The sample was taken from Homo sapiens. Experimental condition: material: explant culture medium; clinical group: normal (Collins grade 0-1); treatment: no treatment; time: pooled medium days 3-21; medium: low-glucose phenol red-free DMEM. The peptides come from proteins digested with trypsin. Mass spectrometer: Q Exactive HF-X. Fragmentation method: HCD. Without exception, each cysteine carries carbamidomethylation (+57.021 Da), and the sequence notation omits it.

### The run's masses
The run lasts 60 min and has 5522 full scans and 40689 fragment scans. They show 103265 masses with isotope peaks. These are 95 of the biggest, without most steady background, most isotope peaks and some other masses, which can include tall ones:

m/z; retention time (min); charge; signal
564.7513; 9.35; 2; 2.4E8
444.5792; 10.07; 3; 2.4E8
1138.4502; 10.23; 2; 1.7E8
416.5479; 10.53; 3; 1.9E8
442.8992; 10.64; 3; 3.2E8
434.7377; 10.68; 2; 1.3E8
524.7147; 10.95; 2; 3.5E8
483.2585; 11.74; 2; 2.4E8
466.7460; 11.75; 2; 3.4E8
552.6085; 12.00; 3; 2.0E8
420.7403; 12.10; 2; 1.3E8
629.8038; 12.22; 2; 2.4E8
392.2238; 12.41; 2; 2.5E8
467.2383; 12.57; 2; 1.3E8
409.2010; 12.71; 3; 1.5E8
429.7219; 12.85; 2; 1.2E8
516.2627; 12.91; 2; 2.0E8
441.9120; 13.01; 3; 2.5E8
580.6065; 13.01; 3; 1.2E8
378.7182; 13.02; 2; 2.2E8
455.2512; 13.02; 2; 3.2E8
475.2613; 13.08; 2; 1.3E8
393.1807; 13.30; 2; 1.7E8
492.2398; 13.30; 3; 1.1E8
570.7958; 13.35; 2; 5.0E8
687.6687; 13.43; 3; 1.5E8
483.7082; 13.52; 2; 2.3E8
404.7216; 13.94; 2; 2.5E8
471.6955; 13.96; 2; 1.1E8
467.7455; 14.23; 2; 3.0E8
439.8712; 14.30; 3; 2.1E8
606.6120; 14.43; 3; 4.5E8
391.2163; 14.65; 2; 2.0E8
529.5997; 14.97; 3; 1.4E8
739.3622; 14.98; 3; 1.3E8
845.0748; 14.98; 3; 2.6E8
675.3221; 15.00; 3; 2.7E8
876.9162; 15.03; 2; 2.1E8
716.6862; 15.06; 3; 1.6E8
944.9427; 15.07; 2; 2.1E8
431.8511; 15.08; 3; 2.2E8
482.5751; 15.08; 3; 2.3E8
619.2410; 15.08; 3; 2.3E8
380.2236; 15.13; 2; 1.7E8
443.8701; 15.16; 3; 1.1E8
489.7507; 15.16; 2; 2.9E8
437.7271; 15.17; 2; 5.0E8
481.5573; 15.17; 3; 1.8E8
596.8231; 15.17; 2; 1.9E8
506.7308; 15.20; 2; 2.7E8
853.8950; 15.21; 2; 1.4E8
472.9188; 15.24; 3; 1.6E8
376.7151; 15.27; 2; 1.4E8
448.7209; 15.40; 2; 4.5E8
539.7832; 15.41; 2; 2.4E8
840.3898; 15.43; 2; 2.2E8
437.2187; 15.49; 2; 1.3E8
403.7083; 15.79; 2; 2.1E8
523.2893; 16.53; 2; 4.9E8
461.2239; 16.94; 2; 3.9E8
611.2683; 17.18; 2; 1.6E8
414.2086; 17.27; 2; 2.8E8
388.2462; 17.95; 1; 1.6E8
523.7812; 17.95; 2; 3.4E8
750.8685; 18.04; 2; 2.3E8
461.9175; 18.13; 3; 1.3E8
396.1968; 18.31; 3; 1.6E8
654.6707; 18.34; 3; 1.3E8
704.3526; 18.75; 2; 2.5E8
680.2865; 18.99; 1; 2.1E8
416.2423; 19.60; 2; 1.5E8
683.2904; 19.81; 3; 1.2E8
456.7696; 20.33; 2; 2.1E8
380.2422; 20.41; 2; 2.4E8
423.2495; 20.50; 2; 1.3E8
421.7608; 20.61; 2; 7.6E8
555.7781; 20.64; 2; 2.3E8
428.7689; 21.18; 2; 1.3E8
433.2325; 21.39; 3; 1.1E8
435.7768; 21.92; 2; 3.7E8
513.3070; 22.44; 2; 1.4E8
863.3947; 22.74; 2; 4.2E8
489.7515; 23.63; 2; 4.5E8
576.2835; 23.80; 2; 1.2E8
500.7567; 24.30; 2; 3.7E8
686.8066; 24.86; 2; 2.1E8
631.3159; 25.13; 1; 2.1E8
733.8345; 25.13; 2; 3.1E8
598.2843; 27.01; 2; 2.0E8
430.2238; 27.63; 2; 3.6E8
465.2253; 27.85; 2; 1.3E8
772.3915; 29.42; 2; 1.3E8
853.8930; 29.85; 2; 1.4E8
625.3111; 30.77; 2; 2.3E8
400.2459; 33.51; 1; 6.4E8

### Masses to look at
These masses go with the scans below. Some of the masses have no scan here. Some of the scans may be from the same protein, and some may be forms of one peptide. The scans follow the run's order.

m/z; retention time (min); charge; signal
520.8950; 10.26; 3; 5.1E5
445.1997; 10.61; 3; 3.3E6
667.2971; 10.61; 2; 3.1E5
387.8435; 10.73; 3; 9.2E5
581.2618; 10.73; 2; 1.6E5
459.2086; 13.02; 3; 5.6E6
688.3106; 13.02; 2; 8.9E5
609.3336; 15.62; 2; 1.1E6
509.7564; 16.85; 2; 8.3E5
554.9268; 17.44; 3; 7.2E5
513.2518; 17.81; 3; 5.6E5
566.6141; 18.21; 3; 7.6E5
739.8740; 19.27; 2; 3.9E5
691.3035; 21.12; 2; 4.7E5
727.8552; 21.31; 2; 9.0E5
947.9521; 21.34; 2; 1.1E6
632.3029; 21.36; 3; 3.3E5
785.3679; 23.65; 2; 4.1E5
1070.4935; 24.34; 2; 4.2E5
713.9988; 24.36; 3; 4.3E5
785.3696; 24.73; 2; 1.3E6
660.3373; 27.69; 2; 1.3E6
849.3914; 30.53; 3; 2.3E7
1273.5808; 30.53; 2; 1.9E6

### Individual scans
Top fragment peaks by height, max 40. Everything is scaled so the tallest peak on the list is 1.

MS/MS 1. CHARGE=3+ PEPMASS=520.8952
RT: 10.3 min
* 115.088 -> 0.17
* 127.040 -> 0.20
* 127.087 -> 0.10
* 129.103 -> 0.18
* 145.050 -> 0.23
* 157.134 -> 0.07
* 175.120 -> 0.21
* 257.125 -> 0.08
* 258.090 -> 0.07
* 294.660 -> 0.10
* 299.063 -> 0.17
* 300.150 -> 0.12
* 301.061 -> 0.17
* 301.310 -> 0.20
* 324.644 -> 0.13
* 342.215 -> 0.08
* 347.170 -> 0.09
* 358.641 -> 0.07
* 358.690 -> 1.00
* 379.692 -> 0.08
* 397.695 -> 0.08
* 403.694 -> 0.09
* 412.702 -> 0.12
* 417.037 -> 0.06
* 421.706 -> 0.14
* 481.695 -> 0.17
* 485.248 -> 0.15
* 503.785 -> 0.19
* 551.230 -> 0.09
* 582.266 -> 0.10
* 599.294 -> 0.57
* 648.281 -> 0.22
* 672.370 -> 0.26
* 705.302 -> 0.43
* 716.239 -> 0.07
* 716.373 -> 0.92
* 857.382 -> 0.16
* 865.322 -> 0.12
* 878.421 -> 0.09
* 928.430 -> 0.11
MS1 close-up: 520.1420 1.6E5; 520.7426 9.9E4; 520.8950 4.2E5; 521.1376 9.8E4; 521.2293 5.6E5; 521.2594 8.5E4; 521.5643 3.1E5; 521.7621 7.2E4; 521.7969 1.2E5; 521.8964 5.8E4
Matched peaks: 175.120 is y1+, 551.230 is y4+, 648.281 is y5+, 324.644 is y5++, 705.302 is y6+, 865.322 is y7+, 481.695 is y8++, 485.248 is b4+, 599.294 is b5+, 300.150 is b5++, 582.266 is b5-NH3+
Putative peptide: ARQENPCGPCSER
Estimated probability: 0.99
Source protein: Isoform VEGF165 of Vascular endothelial growth factor A, long form (VEGFA, P15692-4)

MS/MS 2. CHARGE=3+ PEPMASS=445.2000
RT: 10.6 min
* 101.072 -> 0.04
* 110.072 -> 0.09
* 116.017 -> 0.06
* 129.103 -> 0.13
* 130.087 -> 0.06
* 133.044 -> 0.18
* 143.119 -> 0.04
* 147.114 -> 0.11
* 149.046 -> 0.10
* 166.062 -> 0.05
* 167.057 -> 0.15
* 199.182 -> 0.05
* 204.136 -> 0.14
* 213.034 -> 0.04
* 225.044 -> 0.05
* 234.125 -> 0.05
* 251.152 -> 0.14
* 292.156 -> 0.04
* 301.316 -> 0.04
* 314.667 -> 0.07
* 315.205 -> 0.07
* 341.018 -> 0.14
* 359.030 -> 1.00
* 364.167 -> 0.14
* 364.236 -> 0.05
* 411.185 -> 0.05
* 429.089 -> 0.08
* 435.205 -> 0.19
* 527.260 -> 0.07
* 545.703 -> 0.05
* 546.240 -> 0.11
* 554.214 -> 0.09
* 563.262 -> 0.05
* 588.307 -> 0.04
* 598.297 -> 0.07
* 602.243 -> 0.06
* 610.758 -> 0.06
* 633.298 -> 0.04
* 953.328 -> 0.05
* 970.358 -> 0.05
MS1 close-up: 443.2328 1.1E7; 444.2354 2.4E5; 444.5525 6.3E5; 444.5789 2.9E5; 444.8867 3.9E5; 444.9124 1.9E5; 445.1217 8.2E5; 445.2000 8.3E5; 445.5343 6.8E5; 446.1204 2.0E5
Matched peaks: 147.114 is y1+, 204.136 is y2+, 364.167 is y3+, 435.205 is y4+, 563.262 is y5+, 970.358 is y8+, 554.214 is y9++, 610.758 is y10++, 364.236 is b3+, 129.103 is y1-H2O+, 130.087 is y1-NH3+, 546.240 is y5-NH3+, 953.328 is y8-NH3+, 545.703 is y9-NH3++, 602.243 is y10-NH3++, 199.182 is a2+, 411.185 is int. LHC, 101.072 is imm(Q), 110.072 is imm(H), 133.044 is imm(C(cam))
Putative peptide: ILHCSCQACGK
Estimated probability: 0.99
Source protein: Neuroblastoma suppressor of tumorigenicity 1 (NBL1, P41271)

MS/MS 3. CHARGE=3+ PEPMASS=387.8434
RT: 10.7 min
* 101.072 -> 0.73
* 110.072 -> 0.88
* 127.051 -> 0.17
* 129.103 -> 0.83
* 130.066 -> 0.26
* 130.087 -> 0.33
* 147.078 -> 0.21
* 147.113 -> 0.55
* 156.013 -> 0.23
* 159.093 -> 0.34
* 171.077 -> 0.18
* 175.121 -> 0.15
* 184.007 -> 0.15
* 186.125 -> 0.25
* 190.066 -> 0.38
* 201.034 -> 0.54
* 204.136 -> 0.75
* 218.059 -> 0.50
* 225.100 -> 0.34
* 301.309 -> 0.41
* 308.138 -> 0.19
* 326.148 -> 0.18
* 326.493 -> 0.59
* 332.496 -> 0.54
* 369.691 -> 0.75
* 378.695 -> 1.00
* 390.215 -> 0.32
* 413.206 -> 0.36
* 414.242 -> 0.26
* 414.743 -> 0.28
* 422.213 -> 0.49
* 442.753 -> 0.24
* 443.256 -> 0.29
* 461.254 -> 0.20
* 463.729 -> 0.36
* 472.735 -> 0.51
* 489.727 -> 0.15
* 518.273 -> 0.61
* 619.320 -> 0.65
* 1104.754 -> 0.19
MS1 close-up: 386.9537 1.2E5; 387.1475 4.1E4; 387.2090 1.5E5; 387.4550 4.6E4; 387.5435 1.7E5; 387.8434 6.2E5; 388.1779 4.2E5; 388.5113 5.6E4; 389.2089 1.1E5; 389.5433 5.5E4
Matched peaks: 147.113 is y1+, 204.136 is y2+, 390.215 is y3+, 461.254 is y4+, 518.273 is y5+, 619.320 is y6+, 378.695 is y7++, 422.213 is y8++, 472.735 is y9++, 218.059 is b2+, 129.103 is y1-H2O+, 130.087 is y1-NH3+, 186.125 is y2-H2O+, 369.691 is y7-H2O++, 413.206 is y8-H2O++, 463.729 is y9-H2O++, 190.066 is a2+, 225.100 is int. SH, 308.138 is int. TSH-H2O, 326.148 is int. TSH, 110.072 is imm(H), 159.093 is imm(W)
Putative peptide: GCTSHTGAWGK
Estimated probability: 0.99
Source protein: Collagen alpha-1(I) chain (COL1A1, P02452)

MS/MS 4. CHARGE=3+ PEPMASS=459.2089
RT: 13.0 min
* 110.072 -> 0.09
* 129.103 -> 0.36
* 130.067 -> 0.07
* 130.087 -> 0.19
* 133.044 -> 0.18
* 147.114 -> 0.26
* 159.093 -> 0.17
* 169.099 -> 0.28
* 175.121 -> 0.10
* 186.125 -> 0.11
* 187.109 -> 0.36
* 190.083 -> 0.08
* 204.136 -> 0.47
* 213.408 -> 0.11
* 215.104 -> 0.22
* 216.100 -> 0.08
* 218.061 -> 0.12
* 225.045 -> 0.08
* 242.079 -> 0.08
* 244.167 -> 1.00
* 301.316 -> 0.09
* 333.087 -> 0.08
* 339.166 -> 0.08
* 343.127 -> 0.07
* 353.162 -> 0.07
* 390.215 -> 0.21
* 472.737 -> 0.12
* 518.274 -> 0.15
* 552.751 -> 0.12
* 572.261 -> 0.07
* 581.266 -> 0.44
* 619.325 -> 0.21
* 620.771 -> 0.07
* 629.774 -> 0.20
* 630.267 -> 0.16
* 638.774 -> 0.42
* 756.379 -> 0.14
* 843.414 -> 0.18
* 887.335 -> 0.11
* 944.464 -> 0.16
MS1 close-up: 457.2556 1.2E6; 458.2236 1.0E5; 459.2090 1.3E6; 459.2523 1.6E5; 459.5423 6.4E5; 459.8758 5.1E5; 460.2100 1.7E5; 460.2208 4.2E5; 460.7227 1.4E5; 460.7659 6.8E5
Compared with scan 3, the neutral mass is about 214.10 Da heavier. Shared peaks include scan 3's y1+, y2+, y3+, y5+, y6+ and y9++.
Matched peaks: 147.114 is y1+, 204.136 is y2+, 390.215 is y3+, 518.274 is y5+, 619.325 is y6+, 756.379 is y7+, 843.414 is y8+, 944.464 is y9+, 472.737 is y9++, 552.751 is y10++, 581.266 is y11++, 638.774 is y12++, 215.104 is b2+, 129.103 is y1-H2O+, 130.087 is y1-NH3+, 186.125 is y2-H2O+, 572.261 is y11-H2O++, 629.774 is y12-H2O++, 630.267 is y12-NH3++, 187.109 is a2+, 218.061 is int. GC, 333.087 is int. DGC, 110.072 is imm(H), 133.044 is imm(C(cam)), 159.093 is imm(W)
Putative peptide: VDGCTSHTGAWGK
Estimated probability: 0.99
Source protein: Collagen alpha-1(I) chain (COL1A1, P02452)

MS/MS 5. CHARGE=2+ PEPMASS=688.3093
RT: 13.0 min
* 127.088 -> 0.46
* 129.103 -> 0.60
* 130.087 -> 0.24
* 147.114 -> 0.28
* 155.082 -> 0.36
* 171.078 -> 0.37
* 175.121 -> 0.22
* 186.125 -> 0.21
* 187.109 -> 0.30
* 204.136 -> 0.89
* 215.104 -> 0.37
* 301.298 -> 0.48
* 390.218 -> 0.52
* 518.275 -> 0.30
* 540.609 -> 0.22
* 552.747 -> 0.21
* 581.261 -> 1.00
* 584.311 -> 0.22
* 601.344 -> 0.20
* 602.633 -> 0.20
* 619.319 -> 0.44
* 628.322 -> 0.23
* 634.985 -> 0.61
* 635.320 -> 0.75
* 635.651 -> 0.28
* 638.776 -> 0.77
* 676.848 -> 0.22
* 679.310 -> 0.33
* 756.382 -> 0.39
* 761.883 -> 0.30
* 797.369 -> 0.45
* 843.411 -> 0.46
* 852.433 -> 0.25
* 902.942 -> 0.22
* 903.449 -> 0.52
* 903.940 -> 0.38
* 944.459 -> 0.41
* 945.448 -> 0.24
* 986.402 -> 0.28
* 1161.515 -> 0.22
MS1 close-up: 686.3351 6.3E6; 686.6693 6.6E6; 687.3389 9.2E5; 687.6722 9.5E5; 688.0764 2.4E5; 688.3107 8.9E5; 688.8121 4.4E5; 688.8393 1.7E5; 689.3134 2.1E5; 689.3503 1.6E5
Same neutral mass as scan 4, in a different charge state and at about the same time. The peaks in common include scan 4's y5+, y6+, y7+, y8+, y9+, y10++, y11++ and y12++.
Matched peaks: 147.114 is y1+, 204.136 is y2+, 390.218 is y3+, 518.275 is y5+, 619.319 is y6+, 756.382 is y7+, 843.411 is y8+, 944.459 is y9+, 552.747 is y10++, 1161.515 is y11+, 581.261 is y11++, 638.776 is y12++, 215.104 is b2+, 986.402 is b10+, 129.103 is y1-H2O+, 130.087 is y1-NH3+, 186.125 is y2-H2O+, 187.109 is a2+, 679.310 is parent-H2O++
Putative peptide: VDGCTSHTGAWGK
Estimated probability: 0.99
Source protein: Collagen alpha-1(I) chain (COL1A1, P02452)

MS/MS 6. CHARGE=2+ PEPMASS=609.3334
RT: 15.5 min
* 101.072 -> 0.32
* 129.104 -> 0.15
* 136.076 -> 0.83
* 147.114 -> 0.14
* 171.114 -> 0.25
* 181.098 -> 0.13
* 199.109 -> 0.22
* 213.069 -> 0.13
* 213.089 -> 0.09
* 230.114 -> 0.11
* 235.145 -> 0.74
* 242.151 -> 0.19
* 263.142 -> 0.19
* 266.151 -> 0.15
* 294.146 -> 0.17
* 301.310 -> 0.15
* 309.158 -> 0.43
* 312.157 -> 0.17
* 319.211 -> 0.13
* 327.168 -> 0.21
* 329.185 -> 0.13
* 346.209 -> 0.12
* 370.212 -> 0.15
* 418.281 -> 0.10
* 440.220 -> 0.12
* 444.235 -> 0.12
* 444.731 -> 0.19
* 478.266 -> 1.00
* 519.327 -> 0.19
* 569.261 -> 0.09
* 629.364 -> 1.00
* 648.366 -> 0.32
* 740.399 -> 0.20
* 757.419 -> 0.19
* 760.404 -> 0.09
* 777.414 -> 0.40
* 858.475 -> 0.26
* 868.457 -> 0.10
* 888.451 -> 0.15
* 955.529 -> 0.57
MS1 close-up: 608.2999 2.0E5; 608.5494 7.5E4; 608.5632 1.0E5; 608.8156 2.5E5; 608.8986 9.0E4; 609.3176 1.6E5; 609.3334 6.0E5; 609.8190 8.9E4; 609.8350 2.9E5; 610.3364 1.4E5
Matched peaks: 147.114 is y1+, 346.209 is y3+, 629.364 is y6+, 757.419 is y7+, 858.475 is y8+, 955.529 is y9+, 478.266 is y9++, 263.142 is b2+, 129.104 is y1-H2O+, 329.185 is y3-NH3+, 740.399 is y7-NH3+, 370.212 is y7-H2O++, 235.145 is a2+, 171.114 is int. VA, 181.098 is int. PT-H2O, 199.109 is int. PT, 230.114 is int. TQ, 309.158 is int. PTQ-H2O, 327.168 is int. PTQ, 101.072 is imm(Q), 136.076 is imm(Y)
Putative peptide: VYPTQPSVAQK
Estimated probability: 0.99
Source protein: Collagen alpha-1(I) chain (COL1A1, P02452)

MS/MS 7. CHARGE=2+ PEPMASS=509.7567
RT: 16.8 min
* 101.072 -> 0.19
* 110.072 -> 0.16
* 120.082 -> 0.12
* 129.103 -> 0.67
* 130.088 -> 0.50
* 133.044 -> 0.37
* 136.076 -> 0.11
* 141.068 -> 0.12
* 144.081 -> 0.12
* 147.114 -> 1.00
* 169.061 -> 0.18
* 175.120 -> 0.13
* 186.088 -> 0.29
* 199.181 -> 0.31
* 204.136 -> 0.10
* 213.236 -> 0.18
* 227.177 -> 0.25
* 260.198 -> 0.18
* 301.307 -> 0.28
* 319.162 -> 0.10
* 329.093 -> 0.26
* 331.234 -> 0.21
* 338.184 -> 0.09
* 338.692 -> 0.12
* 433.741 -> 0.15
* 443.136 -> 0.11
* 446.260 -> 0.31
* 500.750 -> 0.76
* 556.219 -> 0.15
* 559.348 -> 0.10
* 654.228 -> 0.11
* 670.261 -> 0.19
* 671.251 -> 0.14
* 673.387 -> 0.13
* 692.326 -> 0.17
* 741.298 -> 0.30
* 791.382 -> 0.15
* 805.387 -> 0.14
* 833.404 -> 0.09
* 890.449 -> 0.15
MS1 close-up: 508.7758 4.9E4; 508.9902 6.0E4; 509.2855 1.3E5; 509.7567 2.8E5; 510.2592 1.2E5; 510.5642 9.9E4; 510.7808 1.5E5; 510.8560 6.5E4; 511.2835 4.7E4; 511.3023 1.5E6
Matched peaks: 147.114 is y1+, 260.198 is y2+, 331.234 is y3+, 446.260 is y4+, 559.348 is y5+, 673.387 is y6+, 833.404 is y7+, 890.449 is y8+, 186.088 is b2+, 129.103 is y1-H2O+, 130.088 is y1-NH3+, 169.061 is b2-NH3+, 329.093 is b3-NH3+, 443.136 is b4-NH3+, 556.219 is b5-NH3+, 670.261 is b6-H2O+, 671.251 is b6-NH3+, 741.298 is b7-H2O+, 101.072 is a1+, 500.750 is parent-H2O++, 133.044 is imm(C(cam))
Putative peptide: QGCNLDAIK
Estimated probability: 0.99
Source protein: Collagen alpha-1(I) chain (COL1A1, P02452)

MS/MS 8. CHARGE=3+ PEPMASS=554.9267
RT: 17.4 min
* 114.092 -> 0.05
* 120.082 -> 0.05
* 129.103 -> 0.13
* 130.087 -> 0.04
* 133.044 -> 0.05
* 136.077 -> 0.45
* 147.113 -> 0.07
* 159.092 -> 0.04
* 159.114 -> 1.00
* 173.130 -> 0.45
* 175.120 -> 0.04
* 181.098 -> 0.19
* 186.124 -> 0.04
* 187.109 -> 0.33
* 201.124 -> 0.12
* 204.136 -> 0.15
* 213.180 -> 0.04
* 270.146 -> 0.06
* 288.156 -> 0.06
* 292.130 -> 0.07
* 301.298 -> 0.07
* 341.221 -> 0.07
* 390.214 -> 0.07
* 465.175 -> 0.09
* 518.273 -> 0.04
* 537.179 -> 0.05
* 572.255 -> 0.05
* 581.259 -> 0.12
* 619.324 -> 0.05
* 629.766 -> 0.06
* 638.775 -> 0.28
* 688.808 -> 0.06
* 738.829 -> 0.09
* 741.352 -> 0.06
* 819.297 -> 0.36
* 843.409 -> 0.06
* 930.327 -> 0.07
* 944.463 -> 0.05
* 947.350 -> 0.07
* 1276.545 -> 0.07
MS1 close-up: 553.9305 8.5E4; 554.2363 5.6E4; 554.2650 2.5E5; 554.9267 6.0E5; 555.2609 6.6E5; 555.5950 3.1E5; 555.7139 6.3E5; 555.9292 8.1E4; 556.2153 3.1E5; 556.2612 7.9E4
Relative to scan 4, the neutral mass is about 287.15 Da heavier. The peaks in common include that scan's y2+, y3+, y5+, y6+, y8+, y9+, y11++ and y12++.
Matched peaks: 147.113 is y1+, 204.136 is y2+, 390.214 is y3+, 518.273 is y5+, 619.324 is y6+, 843.409 is y8+, 944.463 is y9+, 581.259 is y11++, 1276.545 is y12+, 638.775 is y12++, 738.829 is y14++, 187.109 is b2+, 288.156 is b3+, 129.103 is y1-H2O+, 130.087 is y1-NH3+, 186.124 is y2-H2O+, 572.255 is y11-H2O++, 629.766 is y12-H2O++, 270.146 is b3-H2O+, 159.114 is a2+, 173.130 is int. VT-CO, 201.124 is int. VT, 133.044 is imm(C(cam)), 159.092 is imm(W)
Putative peptide: SVTVDGCTSHTGAWGK
Estimated probability: 0.99
Source protein: Collagen alpha-1(I) chain (COL1A1, P02452)

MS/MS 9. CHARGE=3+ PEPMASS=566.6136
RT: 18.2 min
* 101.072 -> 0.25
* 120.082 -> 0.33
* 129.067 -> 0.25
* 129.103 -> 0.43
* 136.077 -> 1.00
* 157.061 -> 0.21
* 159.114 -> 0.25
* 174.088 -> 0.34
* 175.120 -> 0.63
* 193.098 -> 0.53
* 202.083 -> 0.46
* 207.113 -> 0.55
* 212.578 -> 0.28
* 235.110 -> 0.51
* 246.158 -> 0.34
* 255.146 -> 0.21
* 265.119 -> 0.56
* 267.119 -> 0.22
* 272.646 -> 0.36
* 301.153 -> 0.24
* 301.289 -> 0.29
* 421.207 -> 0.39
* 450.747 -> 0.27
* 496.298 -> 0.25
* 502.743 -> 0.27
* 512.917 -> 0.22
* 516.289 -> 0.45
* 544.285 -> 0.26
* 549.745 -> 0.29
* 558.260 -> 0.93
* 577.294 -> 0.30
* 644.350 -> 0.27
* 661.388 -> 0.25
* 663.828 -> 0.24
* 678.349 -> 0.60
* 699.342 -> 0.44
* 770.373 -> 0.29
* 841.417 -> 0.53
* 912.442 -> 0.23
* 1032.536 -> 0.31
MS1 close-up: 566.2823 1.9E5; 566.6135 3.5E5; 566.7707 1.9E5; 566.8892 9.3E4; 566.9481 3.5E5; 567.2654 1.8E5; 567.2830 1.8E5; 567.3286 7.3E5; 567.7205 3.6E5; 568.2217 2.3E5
Matched peaks: 661.388 is y6+, 1032.536 is y9+, 663.828 is y11++, 699.342 is y12++, 202.083 is b2+, 301.153 is b3+, 129.103 is y1-H2O+, 450.747 is y8-NH3++, 174.088 is a2+, 421.207 is int. SVAY, 101.072 is imm(Q), 136.077 is imm(Y)
Putative peptide: NSVAYMDQQTGN[+0.9840]LKK
Estimated probability: 0.75
Source protein: Collagen alpha-1(I) chain (COL1A1, P02452), if the peptide is right

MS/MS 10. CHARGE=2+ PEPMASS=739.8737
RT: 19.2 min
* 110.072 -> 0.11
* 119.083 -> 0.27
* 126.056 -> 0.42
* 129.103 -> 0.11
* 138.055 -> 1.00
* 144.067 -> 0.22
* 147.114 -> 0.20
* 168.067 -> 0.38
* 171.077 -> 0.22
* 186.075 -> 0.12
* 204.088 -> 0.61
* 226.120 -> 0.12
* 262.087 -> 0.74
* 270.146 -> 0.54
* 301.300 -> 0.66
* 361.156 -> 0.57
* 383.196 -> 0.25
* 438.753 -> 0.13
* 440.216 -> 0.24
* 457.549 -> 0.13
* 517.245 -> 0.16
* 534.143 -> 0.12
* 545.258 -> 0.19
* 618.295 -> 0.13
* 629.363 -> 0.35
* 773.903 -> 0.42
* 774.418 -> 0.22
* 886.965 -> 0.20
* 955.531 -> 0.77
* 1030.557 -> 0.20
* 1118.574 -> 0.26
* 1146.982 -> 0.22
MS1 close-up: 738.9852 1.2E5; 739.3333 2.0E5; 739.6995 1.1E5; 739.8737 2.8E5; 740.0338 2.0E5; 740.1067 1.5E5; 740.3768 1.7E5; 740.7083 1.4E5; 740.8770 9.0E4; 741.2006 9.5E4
Compared with scan 6, the neutral mass is about 261.08 Da heavier. Shared peaks include scan 6's y1+, y6+ and y9+.
Matched peaks: 147.114 is y1+, 629.363 is y6+, 955.531 is y9+, 262.087 is b2+, 361.156 is b3+, 129.103 is y1-H2O+
Putative peptide: TCVYPTQPSVAQK
Estimated probability: 0.90
Source protein: Collagen alpha-1(I) chain (COL1A1, P02452)

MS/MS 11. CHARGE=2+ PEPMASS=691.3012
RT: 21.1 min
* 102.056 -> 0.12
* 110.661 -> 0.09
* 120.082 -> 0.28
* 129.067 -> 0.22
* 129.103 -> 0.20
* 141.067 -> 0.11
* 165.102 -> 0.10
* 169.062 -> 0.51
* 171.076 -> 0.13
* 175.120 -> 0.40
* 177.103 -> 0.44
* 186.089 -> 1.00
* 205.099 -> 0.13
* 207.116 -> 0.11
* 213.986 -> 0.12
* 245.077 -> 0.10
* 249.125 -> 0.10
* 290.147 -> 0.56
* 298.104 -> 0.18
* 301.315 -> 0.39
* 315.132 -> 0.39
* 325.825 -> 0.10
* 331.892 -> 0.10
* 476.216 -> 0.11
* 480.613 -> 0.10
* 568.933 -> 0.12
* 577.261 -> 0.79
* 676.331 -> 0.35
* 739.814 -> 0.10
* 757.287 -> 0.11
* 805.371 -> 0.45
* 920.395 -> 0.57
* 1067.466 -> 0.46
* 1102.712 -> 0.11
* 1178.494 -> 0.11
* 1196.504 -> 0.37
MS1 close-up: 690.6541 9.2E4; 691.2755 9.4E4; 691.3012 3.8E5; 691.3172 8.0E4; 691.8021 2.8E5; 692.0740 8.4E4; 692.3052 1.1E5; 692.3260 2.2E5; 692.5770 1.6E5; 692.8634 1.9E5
Matched peaks: 175.120 is y1+, 290.147 is y2+, 476.216 is y4+, 577.261 is y5+, 676.331 is y6+, 805.371 is y7+, 920.395 is y8+, 1067.466 is y9+, 1196.504 is y10+, 186.089 is b2+, 315.132 is b3+, 1178.494 is y10-H2O+, 169.062 is b2-NH3+, 298.104 is b3-NH3+, 245.077 is int. DE, 102.056 is imm(E), 120.082 is imm(F)
Putative peptide: GQEFDEVTADDR
Estimated probability: 0.99
Source protein: Fatty acid-binding protein, adipocyte (FABP4, P15090)

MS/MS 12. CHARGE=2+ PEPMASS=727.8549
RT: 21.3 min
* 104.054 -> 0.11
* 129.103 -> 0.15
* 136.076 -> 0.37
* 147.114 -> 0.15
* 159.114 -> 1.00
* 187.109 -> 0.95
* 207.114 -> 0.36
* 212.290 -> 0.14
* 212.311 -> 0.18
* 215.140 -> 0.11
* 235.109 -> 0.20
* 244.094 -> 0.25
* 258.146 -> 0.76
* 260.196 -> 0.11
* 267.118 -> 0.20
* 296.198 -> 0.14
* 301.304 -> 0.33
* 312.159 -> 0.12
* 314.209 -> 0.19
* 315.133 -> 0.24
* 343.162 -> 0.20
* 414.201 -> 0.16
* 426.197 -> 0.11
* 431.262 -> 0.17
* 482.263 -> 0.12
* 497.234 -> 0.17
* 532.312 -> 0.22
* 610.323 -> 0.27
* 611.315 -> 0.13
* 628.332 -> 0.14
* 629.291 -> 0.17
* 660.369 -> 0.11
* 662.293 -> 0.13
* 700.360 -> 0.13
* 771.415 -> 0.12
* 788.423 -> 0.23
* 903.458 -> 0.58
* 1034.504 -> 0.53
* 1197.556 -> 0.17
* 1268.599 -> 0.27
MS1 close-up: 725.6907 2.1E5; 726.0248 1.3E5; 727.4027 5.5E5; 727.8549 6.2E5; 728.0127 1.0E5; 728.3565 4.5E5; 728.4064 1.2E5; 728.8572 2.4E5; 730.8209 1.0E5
Matched peaks: 147.114 is y1+, 260.196 is y2+, 431.262 is y4+, 532.312 is y5+, 660.369 is y6+, 788.423 is y7+, 903.458 is y8+, 1034.504 is y9+, 1197.556 is y10+, 1268.599 is y11+, 187.109 is b2+, 258.146 is b3+, 129.103 is y1-H2O+, 159.114 is a2+, 207.114 is int. AY-CO, 235.109 is int. AY, 244.094 is int. DQ, 104.054 is imm(M), 136.076 is imm(Y)
Putative peptide: SVAYMDQQTGNLK
Estimated probability: 0.99
Source protein: Collagen alpha-1(I) chain (COL1A1, P02452)

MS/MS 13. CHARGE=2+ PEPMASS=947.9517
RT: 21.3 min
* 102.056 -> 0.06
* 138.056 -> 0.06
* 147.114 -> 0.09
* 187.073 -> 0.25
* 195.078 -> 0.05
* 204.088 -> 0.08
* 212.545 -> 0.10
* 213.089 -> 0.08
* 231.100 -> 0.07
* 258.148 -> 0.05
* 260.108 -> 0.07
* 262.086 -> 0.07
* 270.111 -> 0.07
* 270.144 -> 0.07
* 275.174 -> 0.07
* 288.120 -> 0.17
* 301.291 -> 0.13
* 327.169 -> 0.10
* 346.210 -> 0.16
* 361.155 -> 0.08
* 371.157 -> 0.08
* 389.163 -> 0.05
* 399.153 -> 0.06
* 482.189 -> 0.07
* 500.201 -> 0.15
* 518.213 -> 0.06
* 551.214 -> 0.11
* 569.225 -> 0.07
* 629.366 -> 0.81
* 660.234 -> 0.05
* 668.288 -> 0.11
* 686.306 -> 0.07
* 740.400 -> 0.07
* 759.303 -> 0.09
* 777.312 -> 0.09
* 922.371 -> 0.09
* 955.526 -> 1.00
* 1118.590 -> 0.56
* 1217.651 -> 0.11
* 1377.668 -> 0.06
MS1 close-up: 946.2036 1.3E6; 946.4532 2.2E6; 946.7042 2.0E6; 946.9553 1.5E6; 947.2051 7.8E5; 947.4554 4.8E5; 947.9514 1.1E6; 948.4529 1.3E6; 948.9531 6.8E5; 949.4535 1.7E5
Relative to scan 10, the neutral mass is about 416.16 Da heavier. Shared peaks include scan 10's y1+, y6+ and y9+. Moved by the same mass: that scan's b3+ to 777.312 (b7+ here).
Matched peaks: 147.114 is y1+, 275.174 is y2+, 346.210 is y3+, 629.366 is y6+, 955.526 is y9+, 1118.590 is y10+, 1217.651 is y11+, 231.100 is b2+, 288.120 is b3+, 518.213 is b5+, 777.312 is b7+, 258.148 is y2-NH3+, 740.400 is y7-NH3+, 213.089 is b2-H2O+, 270.111 is b3-H2O+, 399.153 is b4-H2O+, 500.201 is b5-H2O+, 660.234 is b6-H2O+, 759.303 is b7-H2O+, 922.371 is b8-H2O+, 102.056 is a1+, 187.073 is int. GE, 260.108 is int. CV, 262.086 is int. TC, 327.169 is int. PTQ, 361.155 is int. TCV
Putative peptide: ETGETCVYPTQPSVAQK
Estimated probability: 0.99
Source protein: Collagen alpha-1(I) chain (COL1A1, P02452)

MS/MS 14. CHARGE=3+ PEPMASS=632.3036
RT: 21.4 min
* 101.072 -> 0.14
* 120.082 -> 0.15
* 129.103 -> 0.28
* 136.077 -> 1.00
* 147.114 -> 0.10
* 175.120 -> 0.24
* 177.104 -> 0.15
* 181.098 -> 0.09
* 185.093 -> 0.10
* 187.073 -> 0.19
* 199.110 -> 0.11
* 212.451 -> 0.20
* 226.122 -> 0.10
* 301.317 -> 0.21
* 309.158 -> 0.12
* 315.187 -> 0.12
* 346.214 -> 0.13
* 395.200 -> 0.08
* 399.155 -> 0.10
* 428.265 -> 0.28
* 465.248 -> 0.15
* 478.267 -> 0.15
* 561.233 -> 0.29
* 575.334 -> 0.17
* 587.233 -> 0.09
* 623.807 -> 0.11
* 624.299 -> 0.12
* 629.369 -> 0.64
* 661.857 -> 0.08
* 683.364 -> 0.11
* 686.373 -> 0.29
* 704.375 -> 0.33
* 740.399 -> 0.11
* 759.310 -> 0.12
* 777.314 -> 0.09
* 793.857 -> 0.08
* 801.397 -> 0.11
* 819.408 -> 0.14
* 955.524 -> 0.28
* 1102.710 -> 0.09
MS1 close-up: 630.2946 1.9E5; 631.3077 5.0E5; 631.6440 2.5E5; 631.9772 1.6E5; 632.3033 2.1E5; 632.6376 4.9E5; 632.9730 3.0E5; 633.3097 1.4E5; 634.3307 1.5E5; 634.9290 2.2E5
The same neutral mass as scan 13, at another charge and at about the same time. Shared peaks include scan 13's b7+, y1+, y3+, y6+ and y9+.
Matched peaks: 147.114 is y1+, 346.214 is y3+, 629.369 is y6+, 315.187 is y6++, 955.524 is y9+, 478.267 is y9++, 777.314 is b7+, 129.103 is y1-H2O+, 740.399 is y7-NH3+, 399.155 is b4-H2O+, 759.310 is b7-H2O+, 101.072 is imm(Q), 136.077 is imm(Y)
Putative peptide: ETGETCVYPTQPSVAQK
Estimated probability: 0.90
Source protein: Collagen alpha-1(I) chain (COL1A1, P02452)

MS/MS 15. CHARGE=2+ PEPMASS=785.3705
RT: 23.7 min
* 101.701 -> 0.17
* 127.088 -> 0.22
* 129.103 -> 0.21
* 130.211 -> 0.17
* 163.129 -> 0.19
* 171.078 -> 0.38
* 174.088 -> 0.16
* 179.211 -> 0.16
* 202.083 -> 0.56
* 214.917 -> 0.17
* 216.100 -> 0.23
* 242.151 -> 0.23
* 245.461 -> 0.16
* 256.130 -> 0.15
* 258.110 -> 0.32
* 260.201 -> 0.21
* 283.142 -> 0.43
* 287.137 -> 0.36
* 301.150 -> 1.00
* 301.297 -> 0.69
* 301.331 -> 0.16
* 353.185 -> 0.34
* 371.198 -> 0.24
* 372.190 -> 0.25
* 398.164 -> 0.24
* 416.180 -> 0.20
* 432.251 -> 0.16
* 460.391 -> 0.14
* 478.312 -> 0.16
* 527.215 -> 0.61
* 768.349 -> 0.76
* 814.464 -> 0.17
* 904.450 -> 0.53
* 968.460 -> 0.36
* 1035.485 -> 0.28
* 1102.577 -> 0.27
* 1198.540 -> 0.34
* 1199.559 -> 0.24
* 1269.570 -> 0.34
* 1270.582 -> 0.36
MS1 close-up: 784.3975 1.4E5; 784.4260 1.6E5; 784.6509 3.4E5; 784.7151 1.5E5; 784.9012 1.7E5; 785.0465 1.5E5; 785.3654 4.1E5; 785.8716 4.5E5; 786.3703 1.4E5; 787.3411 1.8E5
Matched peaks: 260.201 is y2+, 432.251 is y4+, 904.450 is y8+, 1035.485 is y9+, 1198.540 is y10+, 1269.570 is y11+, 202.083 is b2+, 301.150 is b3+, 372.190 is b4+, 129.103 is y1-H2O+, 283.142 is b3-H2O+, 174.088 is a2+, 287.137 is int. QTG, 1270.582 is y11+ isotope
Putative peptide: NSVAYMDQQTGN[+0.9840]LK
Estimated probability: 0.95
Source protein: Collagen alpha-1(I) chain (COL1A1, P02452)

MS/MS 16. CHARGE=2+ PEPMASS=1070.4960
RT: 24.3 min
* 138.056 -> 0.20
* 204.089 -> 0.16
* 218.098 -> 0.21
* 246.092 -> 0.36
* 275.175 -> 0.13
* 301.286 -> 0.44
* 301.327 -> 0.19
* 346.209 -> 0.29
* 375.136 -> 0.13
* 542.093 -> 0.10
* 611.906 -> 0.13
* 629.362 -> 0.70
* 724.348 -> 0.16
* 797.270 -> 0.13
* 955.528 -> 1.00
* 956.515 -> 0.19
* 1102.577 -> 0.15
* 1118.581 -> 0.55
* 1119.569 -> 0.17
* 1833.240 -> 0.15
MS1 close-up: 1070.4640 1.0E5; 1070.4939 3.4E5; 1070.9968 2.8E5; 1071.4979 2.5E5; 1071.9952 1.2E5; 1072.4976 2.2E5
Compared with scan 14, the neutral mass is about 245.09 Da heavier. Recurring here: scan 14's y3+, y6+ and y9+.
Matched peaks: 275.175 is y2+, 346.209 is y3+, 629.362 is y6+, 955.528 is y9+, 1118.581 is y10+, 246.092 is b2+, 375.136 is b3+, 218.098 is a2+
Putative peptide: NMETGETCVYPTQPSVAQK
Estimated probability: 0.90
Source protein: Collagen alpha-1(I) chain (COL1A1, P02452)

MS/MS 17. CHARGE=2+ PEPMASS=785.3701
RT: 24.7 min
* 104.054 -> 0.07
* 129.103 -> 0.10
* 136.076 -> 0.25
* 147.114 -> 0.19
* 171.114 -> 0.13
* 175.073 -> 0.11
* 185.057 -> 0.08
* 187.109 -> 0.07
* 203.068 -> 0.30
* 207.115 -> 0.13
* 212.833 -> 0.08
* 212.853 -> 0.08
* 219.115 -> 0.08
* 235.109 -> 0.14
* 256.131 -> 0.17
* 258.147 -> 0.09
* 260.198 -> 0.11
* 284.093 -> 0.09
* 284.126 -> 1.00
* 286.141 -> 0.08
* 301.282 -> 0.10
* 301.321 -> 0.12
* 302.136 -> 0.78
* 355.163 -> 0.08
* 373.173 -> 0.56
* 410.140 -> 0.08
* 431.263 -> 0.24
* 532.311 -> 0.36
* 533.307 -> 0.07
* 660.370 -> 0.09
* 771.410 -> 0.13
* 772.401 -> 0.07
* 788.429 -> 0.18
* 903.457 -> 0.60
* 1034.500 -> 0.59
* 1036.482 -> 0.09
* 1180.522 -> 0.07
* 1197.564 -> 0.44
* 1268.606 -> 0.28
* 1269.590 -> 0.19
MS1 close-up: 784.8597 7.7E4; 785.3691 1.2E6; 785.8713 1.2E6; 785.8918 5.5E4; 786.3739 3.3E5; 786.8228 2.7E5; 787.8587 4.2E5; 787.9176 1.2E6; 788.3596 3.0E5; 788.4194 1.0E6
Compared with scan 12, the neutral mass is about 115.03 Da heavier. Shared peaks include that scan's y4+, y5+, y6+, y7+, y8+, y9+, y10+ and y11+. Moved by the same mass: that scan's b2+ to 302.136 (b3+ here), b3+ to 373.173 (b4+ here).
Matched peaks: 147.114 is y1+, 260.198 is y2+, 431.263 is y4+, 532.311 is y5+, 660.370 is y6+, 788.429 is y7+, 903.457 is y8+, 1034.500 is y9+, 1197.564 is y10+, 1268.606 is y11+, 203.068 is b2+, 302.136 is b3+, 373.173 is b4+, 129.103 is y1-H2O+, 771.410 is y7-NH3+, 185.057 is b2-H2O+, 284.126 is b3-H2O+, 355.163 is b4-H2O+, 175.073 is a2+, 171.114 is int. VA, 187.109 is int. SV, 207.115 is int. AY-CO, 235.109 is int. AY, 258.147 is int. SVA, 410.140 is int. YMD, 104.054 is imm(M), 136.076 is imm(Y)
Putative peptide: N[+0.9840]SVAYMDQQTGNLK
Estimated probability: 0.98
Source protein: Collagen alpha-1(I) chain (COL1A1, P02452)

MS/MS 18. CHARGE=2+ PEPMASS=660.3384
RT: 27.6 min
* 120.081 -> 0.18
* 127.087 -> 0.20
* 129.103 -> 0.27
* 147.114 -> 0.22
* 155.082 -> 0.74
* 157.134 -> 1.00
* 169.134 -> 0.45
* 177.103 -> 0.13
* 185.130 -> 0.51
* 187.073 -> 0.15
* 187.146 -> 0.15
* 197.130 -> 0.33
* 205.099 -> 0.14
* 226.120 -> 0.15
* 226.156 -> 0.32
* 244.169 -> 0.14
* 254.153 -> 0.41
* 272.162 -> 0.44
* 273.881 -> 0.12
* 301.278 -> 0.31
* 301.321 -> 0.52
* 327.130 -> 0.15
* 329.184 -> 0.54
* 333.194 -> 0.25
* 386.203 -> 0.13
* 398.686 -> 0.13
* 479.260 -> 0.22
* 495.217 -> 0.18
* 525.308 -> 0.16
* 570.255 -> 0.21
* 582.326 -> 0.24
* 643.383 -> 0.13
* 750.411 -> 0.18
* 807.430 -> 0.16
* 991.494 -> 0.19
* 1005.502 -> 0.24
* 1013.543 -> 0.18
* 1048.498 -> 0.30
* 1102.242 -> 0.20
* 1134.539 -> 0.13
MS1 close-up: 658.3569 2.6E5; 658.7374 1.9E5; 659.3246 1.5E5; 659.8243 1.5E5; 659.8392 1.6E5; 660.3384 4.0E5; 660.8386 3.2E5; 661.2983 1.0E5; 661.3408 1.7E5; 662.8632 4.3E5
Matched peaks: 272.162 is y3+, 329.184 is y4+, 525.308 is y6+, 582.326 is y7+, 750.411 is y9+, 807.430 is y10+, 187.073 is b2+, 570.255 is b7+, 991.494 is b12+, 1048.498 is b13+, 254.153 is y3-H2O+, 327.130 is b4-H2O+, 495.217 is b6-H2O+, 226.120 is int. GPA, 479.260 is int. PAGPVG
Putative peptide: GETGPAGPAGPVGPVG
Estimated probability: 0.90
Source protein: Collagen alpha-1(I) chain (COL1A1, P02452)

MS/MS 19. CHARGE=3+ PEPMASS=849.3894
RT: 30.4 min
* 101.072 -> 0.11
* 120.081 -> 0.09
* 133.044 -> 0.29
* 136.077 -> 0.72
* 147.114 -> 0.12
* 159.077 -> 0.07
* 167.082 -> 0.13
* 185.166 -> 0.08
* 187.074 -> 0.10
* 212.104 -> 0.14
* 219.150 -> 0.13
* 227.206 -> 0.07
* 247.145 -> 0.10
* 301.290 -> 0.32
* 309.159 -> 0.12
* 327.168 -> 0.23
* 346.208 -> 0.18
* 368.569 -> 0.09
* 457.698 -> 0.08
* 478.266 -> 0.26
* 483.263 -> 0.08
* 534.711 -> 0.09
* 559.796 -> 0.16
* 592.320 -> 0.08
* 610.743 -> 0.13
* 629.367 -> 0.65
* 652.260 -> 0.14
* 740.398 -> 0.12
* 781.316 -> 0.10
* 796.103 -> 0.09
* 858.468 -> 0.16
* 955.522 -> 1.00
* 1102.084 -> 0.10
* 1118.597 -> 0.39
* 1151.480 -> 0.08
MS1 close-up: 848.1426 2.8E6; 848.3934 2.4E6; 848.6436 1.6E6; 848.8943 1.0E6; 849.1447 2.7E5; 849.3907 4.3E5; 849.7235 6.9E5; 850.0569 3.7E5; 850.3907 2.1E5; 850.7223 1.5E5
Compared with scan 16, this peptide measures about 406.17 Da heavier. Recurring here: that scan's y3+, y6+, y9+ and y10+. Shifted by that mass: that scan's b2+ to 652.260 (b5+ here).
Matched peaks: 147.114 is y1+, 346.208 is y3+, 629.367 is y6+, 858.468 is y8+, 955.522 is y9+, 478.266 is y9++, 1118.597 is y10+, 559.796 is y10++, 247.145 is b2+, 652.260 is b5+, 740.398 is y7-NH3+, 219.150 is a2+, 159.077 is int. TG, 187.074 is int. GE, 309.159 is int. PTQ-H2O, 327.168 is int. PTQ, 101.072 is imm(Q), 120.081 is imm(F), 133.044 is imm(C(cam)), 136.077 is imm(Y)
Putative peptide: VFCNMETGETCVYPTQPSVAQK
Estimated probability: 0.90
Source protein: Collagen alpha-1(I) chain (COL1A1, P02452)

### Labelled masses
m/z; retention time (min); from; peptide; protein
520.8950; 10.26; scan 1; ARQENPCGPCSER; VEGFA
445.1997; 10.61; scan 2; ILHCSCQACGK; NBL1
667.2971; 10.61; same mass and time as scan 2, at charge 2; ILHCSCQACGK; NBL1
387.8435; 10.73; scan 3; GCTSHTGAWGK; COL1A1
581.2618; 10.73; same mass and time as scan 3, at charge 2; GCTSHTGAWGK; COL1A1
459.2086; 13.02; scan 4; VDGCTSHTGAWGK; COL1A1
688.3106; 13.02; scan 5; VDGCTSHTGAWGK; COL1A1
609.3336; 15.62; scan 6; VYPTQPSVAQK; COL1A1
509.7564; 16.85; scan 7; QGCNLDAIK; COL1A1
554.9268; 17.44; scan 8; SVTVDGCTSHTGAWGK; COL1A1
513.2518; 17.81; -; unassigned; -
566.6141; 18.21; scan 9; NSVAYMDQQTGN[+0.9840]LKK (uncertain); COL1A1, if the peptide is right
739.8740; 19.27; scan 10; TCVYPTQPSVAQK; COL1A1
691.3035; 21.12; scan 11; GQEFDEVTADDR; FABP4
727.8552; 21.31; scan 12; SVAYMDQQTGNLK; COL1A1
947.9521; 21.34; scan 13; ETGETCVYPTQPSVAQK; COL1A1
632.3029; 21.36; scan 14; ETGETCVYPTQPSVAQK; COL1A1
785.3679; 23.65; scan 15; NSVAYMDQQTGN[+0.9840]LK; COL1A1
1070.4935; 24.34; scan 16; NMETGETCVYPTQPSVAQK; COL1A1
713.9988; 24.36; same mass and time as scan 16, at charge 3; NMETGETCVYPTQPSVAQK; COL1A1
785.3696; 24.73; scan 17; N[+0.9840]SVAYMDQQTGNLK; COL1A1
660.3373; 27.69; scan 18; GETGPAGPAGPVGPVG; COL1A1
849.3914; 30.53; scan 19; VFCNMETGETCVYPTQPSVAQK; COL1A1
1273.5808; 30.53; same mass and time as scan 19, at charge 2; VFCNMETGETCVYPTQPSVAQK; COL1A1

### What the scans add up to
- Scans 3, 4, 5, 6, 7, 8, 10, 12, 13, 14, 15, 16, 17, 18 and 19: 12 peptides of Collagen alpha-1(I) chain (COL1A1, P02452). These scans cover residues 1067-1082, 1280-1310, 1372-1385 and 1409-1424 of its 1464 residues. Scan 9 may belong here too.